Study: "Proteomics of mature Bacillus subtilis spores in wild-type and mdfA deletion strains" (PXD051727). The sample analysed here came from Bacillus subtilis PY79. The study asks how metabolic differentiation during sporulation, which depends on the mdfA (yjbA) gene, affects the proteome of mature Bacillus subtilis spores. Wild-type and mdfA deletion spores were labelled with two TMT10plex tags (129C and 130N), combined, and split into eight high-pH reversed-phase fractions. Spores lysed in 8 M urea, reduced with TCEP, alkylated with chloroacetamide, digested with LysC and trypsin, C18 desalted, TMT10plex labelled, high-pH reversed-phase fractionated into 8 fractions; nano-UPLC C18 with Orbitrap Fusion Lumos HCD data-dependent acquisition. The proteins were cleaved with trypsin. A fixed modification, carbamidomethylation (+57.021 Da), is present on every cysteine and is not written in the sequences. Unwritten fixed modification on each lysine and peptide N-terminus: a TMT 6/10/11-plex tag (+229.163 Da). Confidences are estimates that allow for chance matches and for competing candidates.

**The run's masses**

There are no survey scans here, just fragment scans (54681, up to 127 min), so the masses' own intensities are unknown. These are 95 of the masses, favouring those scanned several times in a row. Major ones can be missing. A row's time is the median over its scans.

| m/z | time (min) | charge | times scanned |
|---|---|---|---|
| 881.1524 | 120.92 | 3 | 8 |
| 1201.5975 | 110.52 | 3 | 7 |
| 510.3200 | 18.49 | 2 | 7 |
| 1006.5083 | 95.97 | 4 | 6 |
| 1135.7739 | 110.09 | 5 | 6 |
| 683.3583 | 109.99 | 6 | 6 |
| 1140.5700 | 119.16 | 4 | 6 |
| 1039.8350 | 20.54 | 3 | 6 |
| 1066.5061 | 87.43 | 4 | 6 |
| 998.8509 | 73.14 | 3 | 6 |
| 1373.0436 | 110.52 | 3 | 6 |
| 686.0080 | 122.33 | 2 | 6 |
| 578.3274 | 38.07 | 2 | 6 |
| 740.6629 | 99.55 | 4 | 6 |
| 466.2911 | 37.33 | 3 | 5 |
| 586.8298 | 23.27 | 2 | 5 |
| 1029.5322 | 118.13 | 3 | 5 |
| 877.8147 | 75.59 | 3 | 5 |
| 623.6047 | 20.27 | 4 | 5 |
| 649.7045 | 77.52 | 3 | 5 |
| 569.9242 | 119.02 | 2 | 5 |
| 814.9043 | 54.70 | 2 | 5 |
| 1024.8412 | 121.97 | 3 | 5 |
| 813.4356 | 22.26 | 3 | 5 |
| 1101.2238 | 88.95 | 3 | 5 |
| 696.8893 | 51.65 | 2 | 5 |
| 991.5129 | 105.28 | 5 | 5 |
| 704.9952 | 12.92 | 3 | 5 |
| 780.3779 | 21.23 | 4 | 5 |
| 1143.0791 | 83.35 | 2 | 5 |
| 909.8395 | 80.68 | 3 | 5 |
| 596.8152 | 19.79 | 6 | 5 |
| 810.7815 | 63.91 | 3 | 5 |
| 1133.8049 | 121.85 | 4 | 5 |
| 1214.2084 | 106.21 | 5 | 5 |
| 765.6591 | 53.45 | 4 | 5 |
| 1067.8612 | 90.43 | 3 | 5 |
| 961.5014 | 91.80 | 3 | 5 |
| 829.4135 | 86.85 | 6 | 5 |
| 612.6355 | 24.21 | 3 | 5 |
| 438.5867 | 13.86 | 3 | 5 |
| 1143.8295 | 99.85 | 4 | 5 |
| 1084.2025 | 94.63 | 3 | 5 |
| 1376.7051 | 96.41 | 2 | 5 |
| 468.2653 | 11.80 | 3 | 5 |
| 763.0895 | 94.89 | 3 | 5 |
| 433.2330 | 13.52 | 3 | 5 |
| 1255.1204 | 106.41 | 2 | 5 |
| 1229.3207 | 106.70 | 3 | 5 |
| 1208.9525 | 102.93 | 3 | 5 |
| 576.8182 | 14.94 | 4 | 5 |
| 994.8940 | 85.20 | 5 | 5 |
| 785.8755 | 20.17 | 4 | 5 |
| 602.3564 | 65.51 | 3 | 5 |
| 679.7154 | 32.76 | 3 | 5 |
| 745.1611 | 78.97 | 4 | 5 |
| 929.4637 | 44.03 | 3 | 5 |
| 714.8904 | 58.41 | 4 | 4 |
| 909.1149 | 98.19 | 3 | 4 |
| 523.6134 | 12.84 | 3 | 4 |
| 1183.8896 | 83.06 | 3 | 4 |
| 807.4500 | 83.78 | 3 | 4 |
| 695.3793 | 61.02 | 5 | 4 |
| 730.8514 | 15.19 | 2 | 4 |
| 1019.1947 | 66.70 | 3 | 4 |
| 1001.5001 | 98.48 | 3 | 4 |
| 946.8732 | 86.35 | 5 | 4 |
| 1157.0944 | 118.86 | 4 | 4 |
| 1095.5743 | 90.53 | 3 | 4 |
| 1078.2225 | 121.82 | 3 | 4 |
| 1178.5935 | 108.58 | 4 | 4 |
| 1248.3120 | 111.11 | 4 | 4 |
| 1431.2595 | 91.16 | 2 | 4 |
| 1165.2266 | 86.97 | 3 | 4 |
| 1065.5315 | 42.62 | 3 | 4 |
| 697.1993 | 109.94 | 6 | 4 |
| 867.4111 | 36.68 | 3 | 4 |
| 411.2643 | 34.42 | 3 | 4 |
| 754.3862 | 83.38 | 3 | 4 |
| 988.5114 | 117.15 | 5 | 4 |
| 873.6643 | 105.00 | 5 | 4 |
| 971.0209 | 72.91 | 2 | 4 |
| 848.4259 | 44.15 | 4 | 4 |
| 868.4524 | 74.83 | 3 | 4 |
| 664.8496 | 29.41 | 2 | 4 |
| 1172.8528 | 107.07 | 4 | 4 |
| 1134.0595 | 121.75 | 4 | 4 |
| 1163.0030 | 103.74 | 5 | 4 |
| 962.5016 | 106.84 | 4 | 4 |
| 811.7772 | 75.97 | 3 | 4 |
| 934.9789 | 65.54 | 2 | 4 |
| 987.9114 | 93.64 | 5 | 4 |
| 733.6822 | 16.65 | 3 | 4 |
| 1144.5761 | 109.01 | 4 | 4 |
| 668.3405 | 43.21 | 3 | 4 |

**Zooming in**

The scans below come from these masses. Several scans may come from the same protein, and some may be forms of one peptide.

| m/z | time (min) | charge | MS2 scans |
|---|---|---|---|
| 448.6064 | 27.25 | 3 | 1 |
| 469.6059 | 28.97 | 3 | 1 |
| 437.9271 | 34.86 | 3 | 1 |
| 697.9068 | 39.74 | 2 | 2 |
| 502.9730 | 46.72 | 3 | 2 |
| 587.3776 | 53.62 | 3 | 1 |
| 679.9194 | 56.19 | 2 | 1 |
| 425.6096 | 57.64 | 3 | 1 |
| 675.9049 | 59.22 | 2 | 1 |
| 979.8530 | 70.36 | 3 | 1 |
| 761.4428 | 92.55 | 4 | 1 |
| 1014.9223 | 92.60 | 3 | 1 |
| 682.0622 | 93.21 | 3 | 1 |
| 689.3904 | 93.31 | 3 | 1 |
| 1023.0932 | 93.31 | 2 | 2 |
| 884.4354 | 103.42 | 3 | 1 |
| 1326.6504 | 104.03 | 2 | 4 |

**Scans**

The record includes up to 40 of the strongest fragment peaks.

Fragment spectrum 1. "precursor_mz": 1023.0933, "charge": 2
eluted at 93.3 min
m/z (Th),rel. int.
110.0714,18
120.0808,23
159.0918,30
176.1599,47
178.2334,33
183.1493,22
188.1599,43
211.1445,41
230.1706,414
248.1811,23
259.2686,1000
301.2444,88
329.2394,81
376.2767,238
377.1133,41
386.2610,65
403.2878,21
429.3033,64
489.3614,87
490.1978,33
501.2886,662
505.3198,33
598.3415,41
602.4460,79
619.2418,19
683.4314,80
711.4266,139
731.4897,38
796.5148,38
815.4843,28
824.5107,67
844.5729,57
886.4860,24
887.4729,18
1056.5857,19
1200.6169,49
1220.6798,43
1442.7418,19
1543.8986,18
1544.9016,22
Putative peptide: VGDPLITCDLELIK isolated at M+1 (confidence 99%)
Labelled peaks:
PL-CO internal 183.1493
PL internal 211.1445
whole tag 230.1706
a1 301.2444
b1 329.2394
y1 376.2767
TCD internal 377.1133
b2 386.2610
y2 489.3614
ITCD internal 490.1978
b3 501.2886
b4 598.3415
y3 602.4460
a5 683.4314
b5 711.4266
y4 731.4897
a6 796.5148
b6 824.5107
y5 844.5729
b9 1200.6169
y8 1220.6798
b11 1442.7418
y11 1543.8986
y11 isotope 1544.9016

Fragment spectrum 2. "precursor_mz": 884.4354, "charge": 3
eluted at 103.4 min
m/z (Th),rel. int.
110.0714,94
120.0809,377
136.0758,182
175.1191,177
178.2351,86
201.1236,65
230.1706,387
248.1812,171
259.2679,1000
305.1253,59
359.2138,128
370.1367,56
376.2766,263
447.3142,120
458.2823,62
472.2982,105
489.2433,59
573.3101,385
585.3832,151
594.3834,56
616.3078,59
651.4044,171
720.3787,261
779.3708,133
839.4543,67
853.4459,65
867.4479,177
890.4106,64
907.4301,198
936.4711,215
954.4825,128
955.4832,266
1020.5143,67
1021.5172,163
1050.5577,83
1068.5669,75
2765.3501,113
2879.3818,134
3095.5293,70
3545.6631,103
Putative peptide: EVDFFSIGTNDLIQYTM[Oxidation]AADR (confidence 90%)
Labelled peaks:
imm. F 120.0809
imm. Y 136.0758
y1 175.1191
whole tag 230.1706
b1 359.2138
b2 458.2823
b3 573.3101
y6-CH4SO 616.3078
b4 720.3787
y7-CH4SO 779.3708
a5 839.4543
b5 867.4479
y8-CH4SO 907.4301
b6-H2O 936.4711
b6 954.4825
y9-CH4SO 1020.5143

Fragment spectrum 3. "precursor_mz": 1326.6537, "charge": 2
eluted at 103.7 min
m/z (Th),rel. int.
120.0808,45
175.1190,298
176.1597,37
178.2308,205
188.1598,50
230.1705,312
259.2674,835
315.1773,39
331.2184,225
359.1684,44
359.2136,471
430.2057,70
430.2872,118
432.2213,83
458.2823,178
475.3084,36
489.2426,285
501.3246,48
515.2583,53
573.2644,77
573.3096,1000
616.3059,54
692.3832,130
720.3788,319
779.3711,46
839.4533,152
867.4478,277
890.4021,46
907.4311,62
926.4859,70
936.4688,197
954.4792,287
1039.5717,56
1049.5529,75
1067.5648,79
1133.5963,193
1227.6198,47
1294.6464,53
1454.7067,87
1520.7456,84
Putative peptide: EVDFFSIGTNDLIQYTM[Oxidation]AADR isolated at M+1 (confidence 98%)
Labelled peaks:
imm. F 120.0808
y1 175.1190
whole tag 230.1705
a1 331.2184
b1 359.2136
a2 430.2872
y4 432.2213
b2 458.2823
y5-CH4SO 515.2583
b3 573.3096
y6-CH4SO 616.3059
a4 692.3832
b4 720.3788
y7-CH4SO 779.3711
a5 839.4533
b5 867.4478
y8-CH4SO 907.4311
a6 926.4859
b6-H2O 936.4688
b6 954.4792
a7 1039.5717
b7-H2O 1049.5529
b7 1067.5648
y10-CH4SO 1133.5963
b11 1454.7067
y14-CH4SO 1520.7456

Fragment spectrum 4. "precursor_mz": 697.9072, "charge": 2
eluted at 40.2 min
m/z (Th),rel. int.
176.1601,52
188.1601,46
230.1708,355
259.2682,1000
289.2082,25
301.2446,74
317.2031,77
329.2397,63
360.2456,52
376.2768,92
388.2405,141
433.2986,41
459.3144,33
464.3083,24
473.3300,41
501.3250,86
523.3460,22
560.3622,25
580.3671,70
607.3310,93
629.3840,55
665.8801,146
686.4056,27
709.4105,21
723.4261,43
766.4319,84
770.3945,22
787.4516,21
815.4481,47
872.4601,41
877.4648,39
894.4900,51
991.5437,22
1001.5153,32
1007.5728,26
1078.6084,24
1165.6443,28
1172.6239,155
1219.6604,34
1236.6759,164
Putative peptide: SAIQGEGFK (confidence 99%)
Labelled peaks:
whole tag 230.1708
a1 289.2082
b1 317.2031
a2 360.2456
y1 376.2768
b2 388.2405
a3 473.3300
b3 501.3250
y2 523.3460
y3 580.3671
b4 629.3840
b5 686.4056
y4 709.4105
y5 766.4319
a6 787.4516
b6 815.4481
y6-NH3 877.4648
y6 894.4900
y7 1007.5728
y8 1078.6084

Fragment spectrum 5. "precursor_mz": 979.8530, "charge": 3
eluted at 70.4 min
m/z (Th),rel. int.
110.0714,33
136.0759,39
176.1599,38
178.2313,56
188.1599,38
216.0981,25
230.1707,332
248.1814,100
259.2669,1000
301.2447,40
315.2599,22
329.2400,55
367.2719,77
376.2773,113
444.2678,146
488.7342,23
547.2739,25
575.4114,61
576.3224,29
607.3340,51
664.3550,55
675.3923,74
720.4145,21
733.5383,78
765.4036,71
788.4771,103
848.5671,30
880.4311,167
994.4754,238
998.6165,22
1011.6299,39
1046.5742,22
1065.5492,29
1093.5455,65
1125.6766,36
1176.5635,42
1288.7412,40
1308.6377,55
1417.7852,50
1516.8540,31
Putative peptide: VDYGTNNVTNLVEYNYDKK isolated at M+1 (confidence 90%)
Labelled peaks:
imm. Y 136.0759
whole tag 230.1707
a1 301.2447
b1 329.2400
y2^2+ 367.2719
y1 376.2773
b2 444.2678
b3 607.3340
b4 664.3550
y2 733.5383
b5 765.4036
y3 848.5671
y4 1011.6299
y5 1125.6766
y6 1288.7412
y7 1417.7852
y8 1516.8540

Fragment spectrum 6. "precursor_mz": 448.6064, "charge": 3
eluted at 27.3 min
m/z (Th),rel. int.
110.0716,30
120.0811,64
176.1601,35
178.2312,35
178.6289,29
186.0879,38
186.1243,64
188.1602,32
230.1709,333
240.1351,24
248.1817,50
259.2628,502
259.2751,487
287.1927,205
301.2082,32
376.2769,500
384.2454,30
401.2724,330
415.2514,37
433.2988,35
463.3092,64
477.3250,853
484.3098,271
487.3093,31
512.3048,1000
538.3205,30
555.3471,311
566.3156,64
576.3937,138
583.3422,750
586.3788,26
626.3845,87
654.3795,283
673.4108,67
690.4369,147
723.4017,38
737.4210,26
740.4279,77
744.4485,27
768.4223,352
Putative peptide: GPQAANVTK (confidence 99%)
Labelled peaks:
AN internal 186.0879
whole tag 230.1709
b1 287.1927
y1 376.2769
b2 384.2454
y2 477.3250
a3 484.3098
b3 512.3048
a4 555.3471
b4-NH3 566.3156
y3 576.3937
b4 583.3422
a5 626.3845
b5 654.3795
y4-NH3 673.4108
y4 690.4369
a6 740.4279
y5-NH3 744.4485
b6 768.4223

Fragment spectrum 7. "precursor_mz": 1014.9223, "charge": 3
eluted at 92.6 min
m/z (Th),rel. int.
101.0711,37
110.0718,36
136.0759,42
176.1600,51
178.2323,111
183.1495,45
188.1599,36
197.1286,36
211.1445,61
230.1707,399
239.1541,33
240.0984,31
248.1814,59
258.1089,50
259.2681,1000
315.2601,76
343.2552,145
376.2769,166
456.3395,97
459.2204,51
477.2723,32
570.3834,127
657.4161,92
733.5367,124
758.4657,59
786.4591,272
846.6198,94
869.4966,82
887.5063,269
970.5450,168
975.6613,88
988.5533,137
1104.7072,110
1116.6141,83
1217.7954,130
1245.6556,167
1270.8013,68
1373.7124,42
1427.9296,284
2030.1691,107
Putative peptide: LINSETTQEQLEPIIEEIKK (confidence 99%)
Labelled peaks:
imm. Q 101.0711
PI-CO internal 183.1495
PI internal 211.1445
whole tag 230.1707
QE-H2O internal 240.0984
QE internal 258.1089
a1 315.2601
b1 343.2552
y1 376.2769
b2 456.3395
b3 570.3834
b4 657.4161
y2 733.5367
a5 758.4657
b5 786.4591
y3 846.6198
b6-H2O 869.4966
b6 887.5063
b7-H2O 970.5450
y4 975.6613
b7 988.5533
y5 1104.7072
b8 1116.6141
y6 1217.7954
b9 1245.6556
b10 1373.7124
y8 1427.9296

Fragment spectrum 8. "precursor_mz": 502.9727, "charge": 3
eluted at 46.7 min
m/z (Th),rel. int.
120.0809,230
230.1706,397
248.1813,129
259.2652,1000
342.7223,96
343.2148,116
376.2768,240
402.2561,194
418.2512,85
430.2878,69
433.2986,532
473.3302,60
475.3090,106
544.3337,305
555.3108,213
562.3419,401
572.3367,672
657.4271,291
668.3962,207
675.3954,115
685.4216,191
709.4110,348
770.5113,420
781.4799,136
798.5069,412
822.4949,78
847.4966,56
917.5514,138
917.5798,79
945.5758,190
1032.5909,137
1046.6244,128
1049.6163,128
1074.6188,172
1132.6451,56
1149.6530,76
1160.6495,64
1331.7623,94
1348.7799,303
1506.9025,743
Putative peptide: RGEILFEGK (confidence 99%)
Labelled peaks:
imm. F 120.0809
whole tag 230.1706
b4^2+ 343.2148
y1 376.2768
y2 433.2986
y3-H2O 544.3337
b3-NH3 555.3108
y3 562.3419
b3 572.3367
a4 657.4271
b4-NH3 668.3962
b4 685.4216
y4 709.4110
a5 770.5113
b5-NH3 781.4799
b5 798.5069
y5 822.4949
a6 917.5798
b6 945.5758
a7 1046.6244
b7 1074.6188
precursor 1506.9025

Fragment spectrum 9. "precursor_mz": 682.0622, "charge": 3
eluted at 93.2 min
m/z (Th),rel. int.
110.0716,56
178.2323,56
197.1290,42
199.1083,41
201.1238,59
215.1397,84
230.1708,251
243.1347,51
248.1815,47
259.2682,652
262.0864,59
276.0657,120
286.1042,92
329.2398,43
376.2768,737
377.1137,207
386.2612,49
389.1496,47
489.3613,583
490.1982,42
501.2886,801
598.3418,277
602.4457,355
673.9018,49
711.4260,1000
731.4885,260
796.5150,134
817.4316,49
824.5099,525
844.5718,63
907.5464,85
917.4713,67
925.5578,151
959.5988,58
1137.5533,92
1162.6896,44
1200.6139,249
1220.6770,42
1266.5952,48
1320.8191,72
Putative peptide: VGDPLITCDLELIK (confidence 99%)
Labelled peaks:
IT-H2O internal 197.1290
IT internal 215.1397
whole tag 230.1708
LE internal 243.1347
TC internal 262.0864
CD internal 276.0657
b1 329.2398
y1 376.2768
TCD internal 377.1137
b2 386.2612
CDL internal 389.1496
y2 489.3613
ITCD internal 490.1982
b3 501.2886
b4 598.3418
y3 602.4457
b5 711.4260
y4 731.4885
a6 796.5150
b6 824.5099
y5 844.5718
b7-H2O 907.5464
b7 925.5578
y6 959.5988
b9 1200.6139
y8 1220.6770

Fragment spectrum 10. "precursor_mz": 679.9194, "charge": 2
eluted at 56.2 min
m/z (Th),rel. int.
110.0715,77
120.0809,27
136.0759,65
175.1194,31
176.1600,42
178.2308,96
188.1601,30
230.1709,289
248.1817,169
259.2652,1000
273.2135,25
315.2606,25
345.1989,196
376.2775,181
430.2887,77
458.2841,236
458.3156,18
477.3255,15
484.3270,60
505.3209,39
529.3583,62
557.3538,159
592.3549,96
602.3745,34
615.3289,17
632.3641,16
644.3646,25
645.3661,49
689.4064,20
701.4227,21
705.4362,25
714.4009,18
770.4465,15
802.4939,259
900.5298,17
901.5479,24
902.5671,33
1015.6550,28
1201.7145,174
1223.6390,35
Putative peptide: DLVPLSEK (confidence 99%)
Labelled peaks:
whole tag 230.1709
b1 345.1989
y1 376.2775
a2 430.2887
b2 458.2841
y2 505.3209
a3 529.3583
b3 557.3538
y3 592.3549
y4 705.4362
y5 802.4939
y6 901.5479

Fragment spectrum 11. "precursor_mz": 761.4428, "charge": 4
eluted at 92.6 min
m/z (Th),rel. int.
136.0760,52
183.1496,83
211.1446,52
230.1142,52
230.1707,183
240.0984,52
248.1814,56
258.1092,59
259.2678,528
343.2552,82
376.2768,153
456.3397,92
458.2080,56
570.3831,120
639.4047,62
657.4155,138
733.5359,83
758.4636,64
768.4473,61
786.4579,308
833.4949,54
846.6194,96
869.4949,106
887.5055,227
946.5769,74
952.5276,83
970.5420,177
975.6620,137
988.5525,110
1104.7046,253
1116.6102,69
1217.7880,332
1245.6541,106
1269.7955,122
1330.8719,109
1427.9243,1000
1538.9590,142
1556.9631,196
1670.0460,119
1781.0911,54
Same neutral mass as scan 7, in a different charge state and at about the same time. The peaks in common include scan 7's b9, y1, y2, y3, y4, y5, y6 and y8.
Putative peptide: LINSETTQEQLEPIIEEIKK (confidence 99%)
Labelled peaks:
PI-CO internal 183.1496
PI internal 211.1446
TQ internal 230.1142
whole tag 230.1707
QE-H2O internal 240.0984
QE internal 258.1092
b1 343.2552
y1 376.2768
b2 456.3397
b3 570.3831
b4-H2O 639.4047
b4 657.4155
y2 733.5359
a5 758.4636
b5-H2O 768.4473
b5 786.4579
y3 846.6194
b6-H2O 869.4949
b6 887.5055
b7-H2O 970.5420
y4 975.6620
b7 988.5525
y5 1104.7046
b8 1116.6102
y6 1217.7880
b9 1245.6541
y7 1330.8719
y8 1427.9243
y9-H2O 1538.9590
y9 1556.9631
y10 1670.0460
y11-NH3 1781.0911

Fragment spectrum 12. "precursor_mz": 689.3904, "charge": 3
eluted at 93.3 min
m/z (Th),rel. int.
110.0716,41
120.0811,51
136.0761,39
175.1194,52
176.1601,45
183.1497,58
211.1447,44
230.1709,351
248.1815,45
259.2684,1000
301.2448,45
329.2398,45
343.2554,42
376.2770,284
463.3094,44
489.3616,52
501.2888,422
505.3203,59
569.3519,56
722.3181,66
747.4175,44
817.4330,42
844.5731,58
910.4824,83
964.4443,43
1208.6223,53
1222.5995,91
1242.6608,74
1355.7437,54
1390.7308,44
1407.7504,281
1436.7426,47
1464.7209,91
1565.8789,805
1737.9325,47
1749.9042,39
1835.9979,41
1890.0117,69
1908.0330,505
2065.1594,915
Against scan 9, this peptide measures about 21.98 Da heavier. Shared peaks include that scan's b1, b3, y1, y2 and y5. Moved by the same mass: that scan's b9 to 1222.5995, y8 to 1242.6608.
Putative peptide: VGDPLITCDLELIK, carrying a sodium ion in place of a proton (+21.982 Da) at an undetermined site (confidence 90%)
Labelled peaks:
whole tag 230.1709
a1 301.2448
b1 329.2398
y1 376.2770
y2 489.3616
b3 501.2888
PLITCD[Cation:Na] internal 722.3181
y5 844.5731
b9 1222.5995
y8 1242.6608
y9 1355.7437
b11 1464.7209
y11 1565.8789
y13 1737.9325

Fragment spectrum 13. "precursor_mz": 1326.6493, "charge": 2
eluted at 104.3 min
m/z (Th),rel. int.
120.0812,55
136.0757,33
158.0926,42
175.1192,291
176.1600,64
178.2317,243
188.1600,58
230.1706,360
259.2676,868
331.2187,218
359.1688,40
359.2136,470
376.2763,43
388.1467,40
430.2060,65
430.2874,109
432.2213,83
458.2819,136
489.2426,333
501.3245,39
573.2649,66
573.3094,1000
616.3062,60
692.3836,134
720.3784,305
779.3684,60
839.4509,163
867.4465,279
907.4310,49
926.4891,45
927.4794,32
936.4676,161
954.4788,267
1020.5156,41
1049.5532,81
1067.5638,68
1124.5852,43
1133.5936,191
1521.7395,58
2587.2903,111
Putative peptide: EVDFFSIGTNDLIQYTM[Oxidation]AADR isolated at M+1 (confidence 98%)
Labelled peaks:
imm. F 120.0812
imm. Y 136.0757
y1-NH3 158.0926
y1 175.1192
whole tag 230.1706
a1 331.2187
b1 359.2136
GTND internal 388.1467
a2 430.2874
y4 432.2213
b2 458.2819
b3 573.3094
y6-CH4SO 616.3062
a4 692.3836
b4 720.3784
y7-CH4SO 779.3684
a5 839.4509
b5 867.4465
y8-CH4SO 907.4310
a6 926.4891
b6-H2O 936.4676
b6 954.4788
y9-CH4SO 1020.5156
b7-H2O 1049.5532
b7 1067.5638
b8 1124.5852
y10-CH4SO 1133.5936

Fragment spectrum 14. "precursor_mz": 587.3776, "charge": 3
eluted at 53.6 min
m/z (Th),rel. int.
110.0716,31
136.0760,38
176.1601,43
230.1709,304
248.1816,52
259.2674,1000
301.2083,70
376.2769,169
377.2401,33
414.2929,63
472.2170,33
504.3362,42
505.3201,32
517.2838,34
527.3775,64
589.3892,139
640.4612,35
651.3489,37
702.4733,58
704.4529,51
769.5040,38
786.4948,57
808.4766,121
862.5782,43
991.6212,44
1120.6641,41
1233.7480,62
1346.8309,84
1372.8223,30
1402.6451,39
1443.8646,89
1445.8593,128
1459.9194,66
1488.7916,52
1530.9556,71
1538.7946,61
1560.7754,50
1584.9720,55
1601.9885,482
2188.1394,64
Putative peptide: AILLEEKEK (confidence 99%)
Labelled peaks:
whole tag 230.1709
b1 301.2083
y1 376.2769
b2 414.2929
y2 505.3201
b3 527.3775
b4 640.4612
b5 769.5040
y3 862.5782
y4 991.6212
y5 1120.6641
y6 1233.7480
y7 1346.8309
y8 1459.9194

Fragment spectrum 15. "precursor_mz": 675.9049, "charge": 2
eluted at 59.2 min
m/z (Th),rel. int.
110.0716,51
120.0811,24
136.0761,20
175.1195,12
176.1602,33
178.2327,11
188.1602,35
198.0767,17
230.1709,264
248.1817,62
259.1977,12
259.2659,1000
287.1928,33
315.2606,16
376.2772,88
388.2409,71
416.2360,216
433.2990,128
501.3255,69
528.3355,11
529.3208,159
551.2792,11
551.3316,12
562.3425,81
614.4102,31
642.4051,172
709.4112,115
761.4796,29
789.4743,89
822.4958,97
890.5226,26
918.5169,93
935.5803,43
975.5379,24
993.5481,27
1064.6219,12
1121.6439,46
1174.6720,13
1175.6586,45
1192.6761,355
Compared with scan 8, this peptide measures about 156.10 Da lighter. The peaks in common include scan 8's y1, y2, y3, y4 and y5. Shifted by that mass: that scan's b3 to 416.2360 (b2 here), b4 to 529.3208 (b3 here), b5 to 642.4051 (b4 here), b6 to 789.4743 (b5 here), b7 to 918.5169 (b6 here).
Putative peptide: GEILFEGK (confidence 99%)
Labelled peaks:
imm. F 120.0811
whole tag 230.1709
a1 259.1977
b1 287.1928
y1 376.2772
a2 388.2409
b2 416.2360
y2 433.2990
a3 501.3255
b3 529.3208
y3 562.3425
a4 614.4102
b4 642.4051
y4 709.4112
a5 761.4796
b5 789.4743
y5 822.4958
a6 890.5226
b6 918.5169
y6 935.5803
b7 975.5379
y7 1064.6219

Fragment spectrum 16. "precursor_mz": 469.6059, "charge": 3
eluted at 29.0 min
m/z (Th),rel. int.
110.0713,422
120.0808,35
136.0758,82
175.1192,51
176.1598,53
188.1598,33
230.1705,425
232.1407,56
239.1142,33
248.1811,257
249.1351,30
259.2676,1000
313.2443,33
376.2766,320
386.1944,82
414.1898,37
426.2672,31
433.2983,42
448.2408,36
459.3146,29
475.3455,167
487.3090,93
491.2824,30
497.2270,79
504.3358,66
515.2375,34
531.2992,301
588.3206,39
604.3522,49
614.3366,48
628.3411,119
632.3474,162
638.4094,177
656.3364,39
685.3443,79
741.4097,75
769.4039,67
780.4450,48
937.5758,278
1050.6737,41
Putative peptide: VSDTHYVK (confidence 99%)
Labelled peaks:
imm. H 110.0713
imm. Y 136.0758
whole tag 230.1705
y1 376.2766
y2 475.3455
b3 531.2992
a4 604.3522
b4-H2O 614.3366
b4 632.3474
y3 638.4094
a5 741.4097
b5 769.4039

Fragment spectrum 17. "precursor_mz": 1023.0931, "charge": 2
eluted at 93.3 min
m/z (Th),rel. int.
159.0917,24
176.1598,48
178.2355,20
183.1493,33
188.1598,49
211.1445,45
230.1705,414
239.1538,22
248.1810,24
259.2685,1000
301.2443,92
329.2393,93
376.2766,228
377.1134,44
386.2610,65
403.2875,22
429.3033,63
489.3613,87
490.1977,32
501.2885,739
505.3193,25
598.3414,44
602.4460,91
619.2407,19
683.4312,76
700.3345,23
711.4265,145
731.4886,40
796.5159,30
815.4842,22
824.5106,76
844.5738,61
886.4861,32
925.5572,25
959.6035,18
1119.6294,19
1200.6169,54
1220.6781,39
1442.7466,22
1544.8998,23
Putative peptide: VGDPLITCDLELIK isolated at M+1 (confidence 99%)
Labelled peaks:
PL-CO internal 183.1493
PL internal 211.1445
whole tag 230.1705
a1 301.2443
b1 329.2393
y1 376.2766
TCD internal 377.1134
b2 386.2610
y2 489.3613
ITCD internal 490.1977
b3 501.2885
b4 598.3414
y3 602.4460
a5 683.4312
PLITCD internal 700.3345
b5 711.4265
y4 731.4886
a6 796.5159
b6 824.5106
y5 844.5738
b7 925.5572
y6 959.6035
y7 1119.6294
b9 1200.6169
y8 1220.6781
b11 1442.7466

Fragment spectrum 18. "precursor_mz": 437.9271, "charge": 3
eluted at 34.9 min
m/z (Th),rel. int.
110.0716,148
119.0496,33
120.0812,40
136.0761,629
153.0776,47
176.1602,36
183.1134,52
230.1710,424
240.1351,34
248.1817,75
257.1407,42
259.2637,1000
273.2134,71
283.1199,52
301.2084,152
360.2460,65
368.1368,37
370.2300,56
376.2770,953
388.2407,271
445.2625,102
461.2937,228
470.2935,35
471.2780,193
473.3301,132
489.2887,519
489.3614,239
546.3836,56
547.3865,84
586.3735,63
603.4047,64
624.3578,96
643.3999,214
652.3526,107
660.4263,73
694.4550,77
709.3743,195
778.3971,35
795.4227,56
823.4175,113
Putative peptide: ASTYGNLK (confidence 99%)
Labelled peaks:
imm. Y 136.0761
whole tag 230.1710
a1 273.2134
b1 301.2084
a2 360.2460
b2-H2O 370.2300
y1 376.2770
b2 388.2407
a3 461.2937
b3-H2O 471.2780
b3 489.2887
y2 489.3614
y3-NH3 586.3735
y3 603.4047
a4 624.3578
y4-NH3 643.3999
b4 652.3526
y4 660.4263
b5 709.3743
a6 795.4227
b6 823.4175

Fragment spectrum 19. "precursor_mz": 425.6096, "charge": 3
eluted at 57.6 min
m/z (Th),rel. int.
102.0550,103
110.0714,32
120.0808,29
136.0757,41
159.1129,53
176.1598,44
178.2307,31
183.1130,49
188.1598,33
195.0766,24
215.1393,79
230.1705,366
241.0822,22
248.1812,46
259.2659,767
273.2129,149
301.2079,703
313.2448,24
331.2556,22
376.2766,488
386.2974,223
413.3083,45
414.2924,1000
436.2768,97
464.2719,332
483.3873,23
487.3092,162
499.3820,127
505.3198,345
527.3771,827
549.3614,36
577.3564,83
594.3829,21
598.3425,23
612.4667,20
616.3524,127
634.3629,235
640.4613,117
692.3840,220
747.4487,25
Putative peptide: AILLEEK isolated at M+1 (confidence 99%)
Labelled peaks:
imm. E 102.0550
whole tag 230.1705
a1 273.2129
b1 301.2079
y1 376.2766
a2 386.2974
b2 414.2924
y6^2+ 487.3092
a3 499.3820
y2 505.3198
b3 527.3771
a4 612.4667
y3-H2O 616.3524
y3 634.3629
b4 640.4613
y4 747.4487

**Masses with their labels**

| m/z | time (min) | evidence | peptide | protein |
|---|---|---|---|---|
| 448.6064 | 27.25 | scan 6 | GPQAANVTK | cspB |
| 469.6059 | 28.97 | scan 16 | VSDTHYVK | oppD |
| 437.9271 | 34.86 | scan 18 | ASTYGNLK | ptsI |
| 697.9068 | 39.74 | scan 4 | SAIQGEGFK | cspB |
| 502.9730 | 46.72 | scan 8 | RGEILFEGK | oppD |
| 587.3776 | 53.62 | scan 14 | AILLEEKEK | ptsI |
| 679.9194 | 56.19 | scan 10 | DLVPLSEK | oppD |
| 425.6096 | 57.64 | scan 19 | AILLEEK isolated at M+1 | ptsI |
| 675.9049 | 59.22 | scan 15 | GEILFEGK | oppD |
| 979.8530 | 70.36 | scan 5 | VDYGTNNVTNLVEYNYDKK isolated at M+1 | yerB |
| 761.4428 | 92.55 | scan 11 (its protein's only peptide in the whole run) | LINSETTQEQLEPIIEEIKK | hepT (rests on one peptide) |
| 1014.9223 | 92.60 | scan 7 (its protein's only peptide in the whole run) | LINSETTQEQLEPIIEEIKK | hepT (rests on one peptide) |
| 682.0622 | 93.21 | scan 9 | VGDPLITCDLELIK | ptsA |
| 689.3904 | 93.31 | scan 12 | VGDPLITCDLELIK and a sodium ion in place of a proton (+21.982 Da), position not fixed by the fragments | ptsA |
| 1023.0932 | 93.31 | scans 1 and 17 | VGDPLITCDLELIK isolated at M+1 | ptsA |
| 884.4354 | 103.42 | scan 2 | EVDFFSIGTNDLIQYTM[Oxidation]AADR | ptsI |
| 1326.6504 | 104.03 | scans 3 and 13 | EVDFFSIGTNDLIQYTM[Oxidation]AADR isolated at M+1 | ptsI |

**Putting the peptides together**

- Scans 2, 3, 13, 14, 18 and 19: 4 peptides of Phosphoenolpyruvate-protein phosphotransferase (ptsI, P08838). These scans cover residues 380-387, 404-412 and 445-465 of its 570 residues.
- Scans 4 and 6: 2 peptides of Cold shock protein CspB (cspB, P32081). These scans cover residues 31-39 and 57-65 of its 67 residues.
- Scans 8, 10, 15 and 16: 4 peptides of Oligopeptide transport ATP-binding protein OppD (oppD, P24136). These scans cover residues 70-86 and 313-320 of its 358 residues.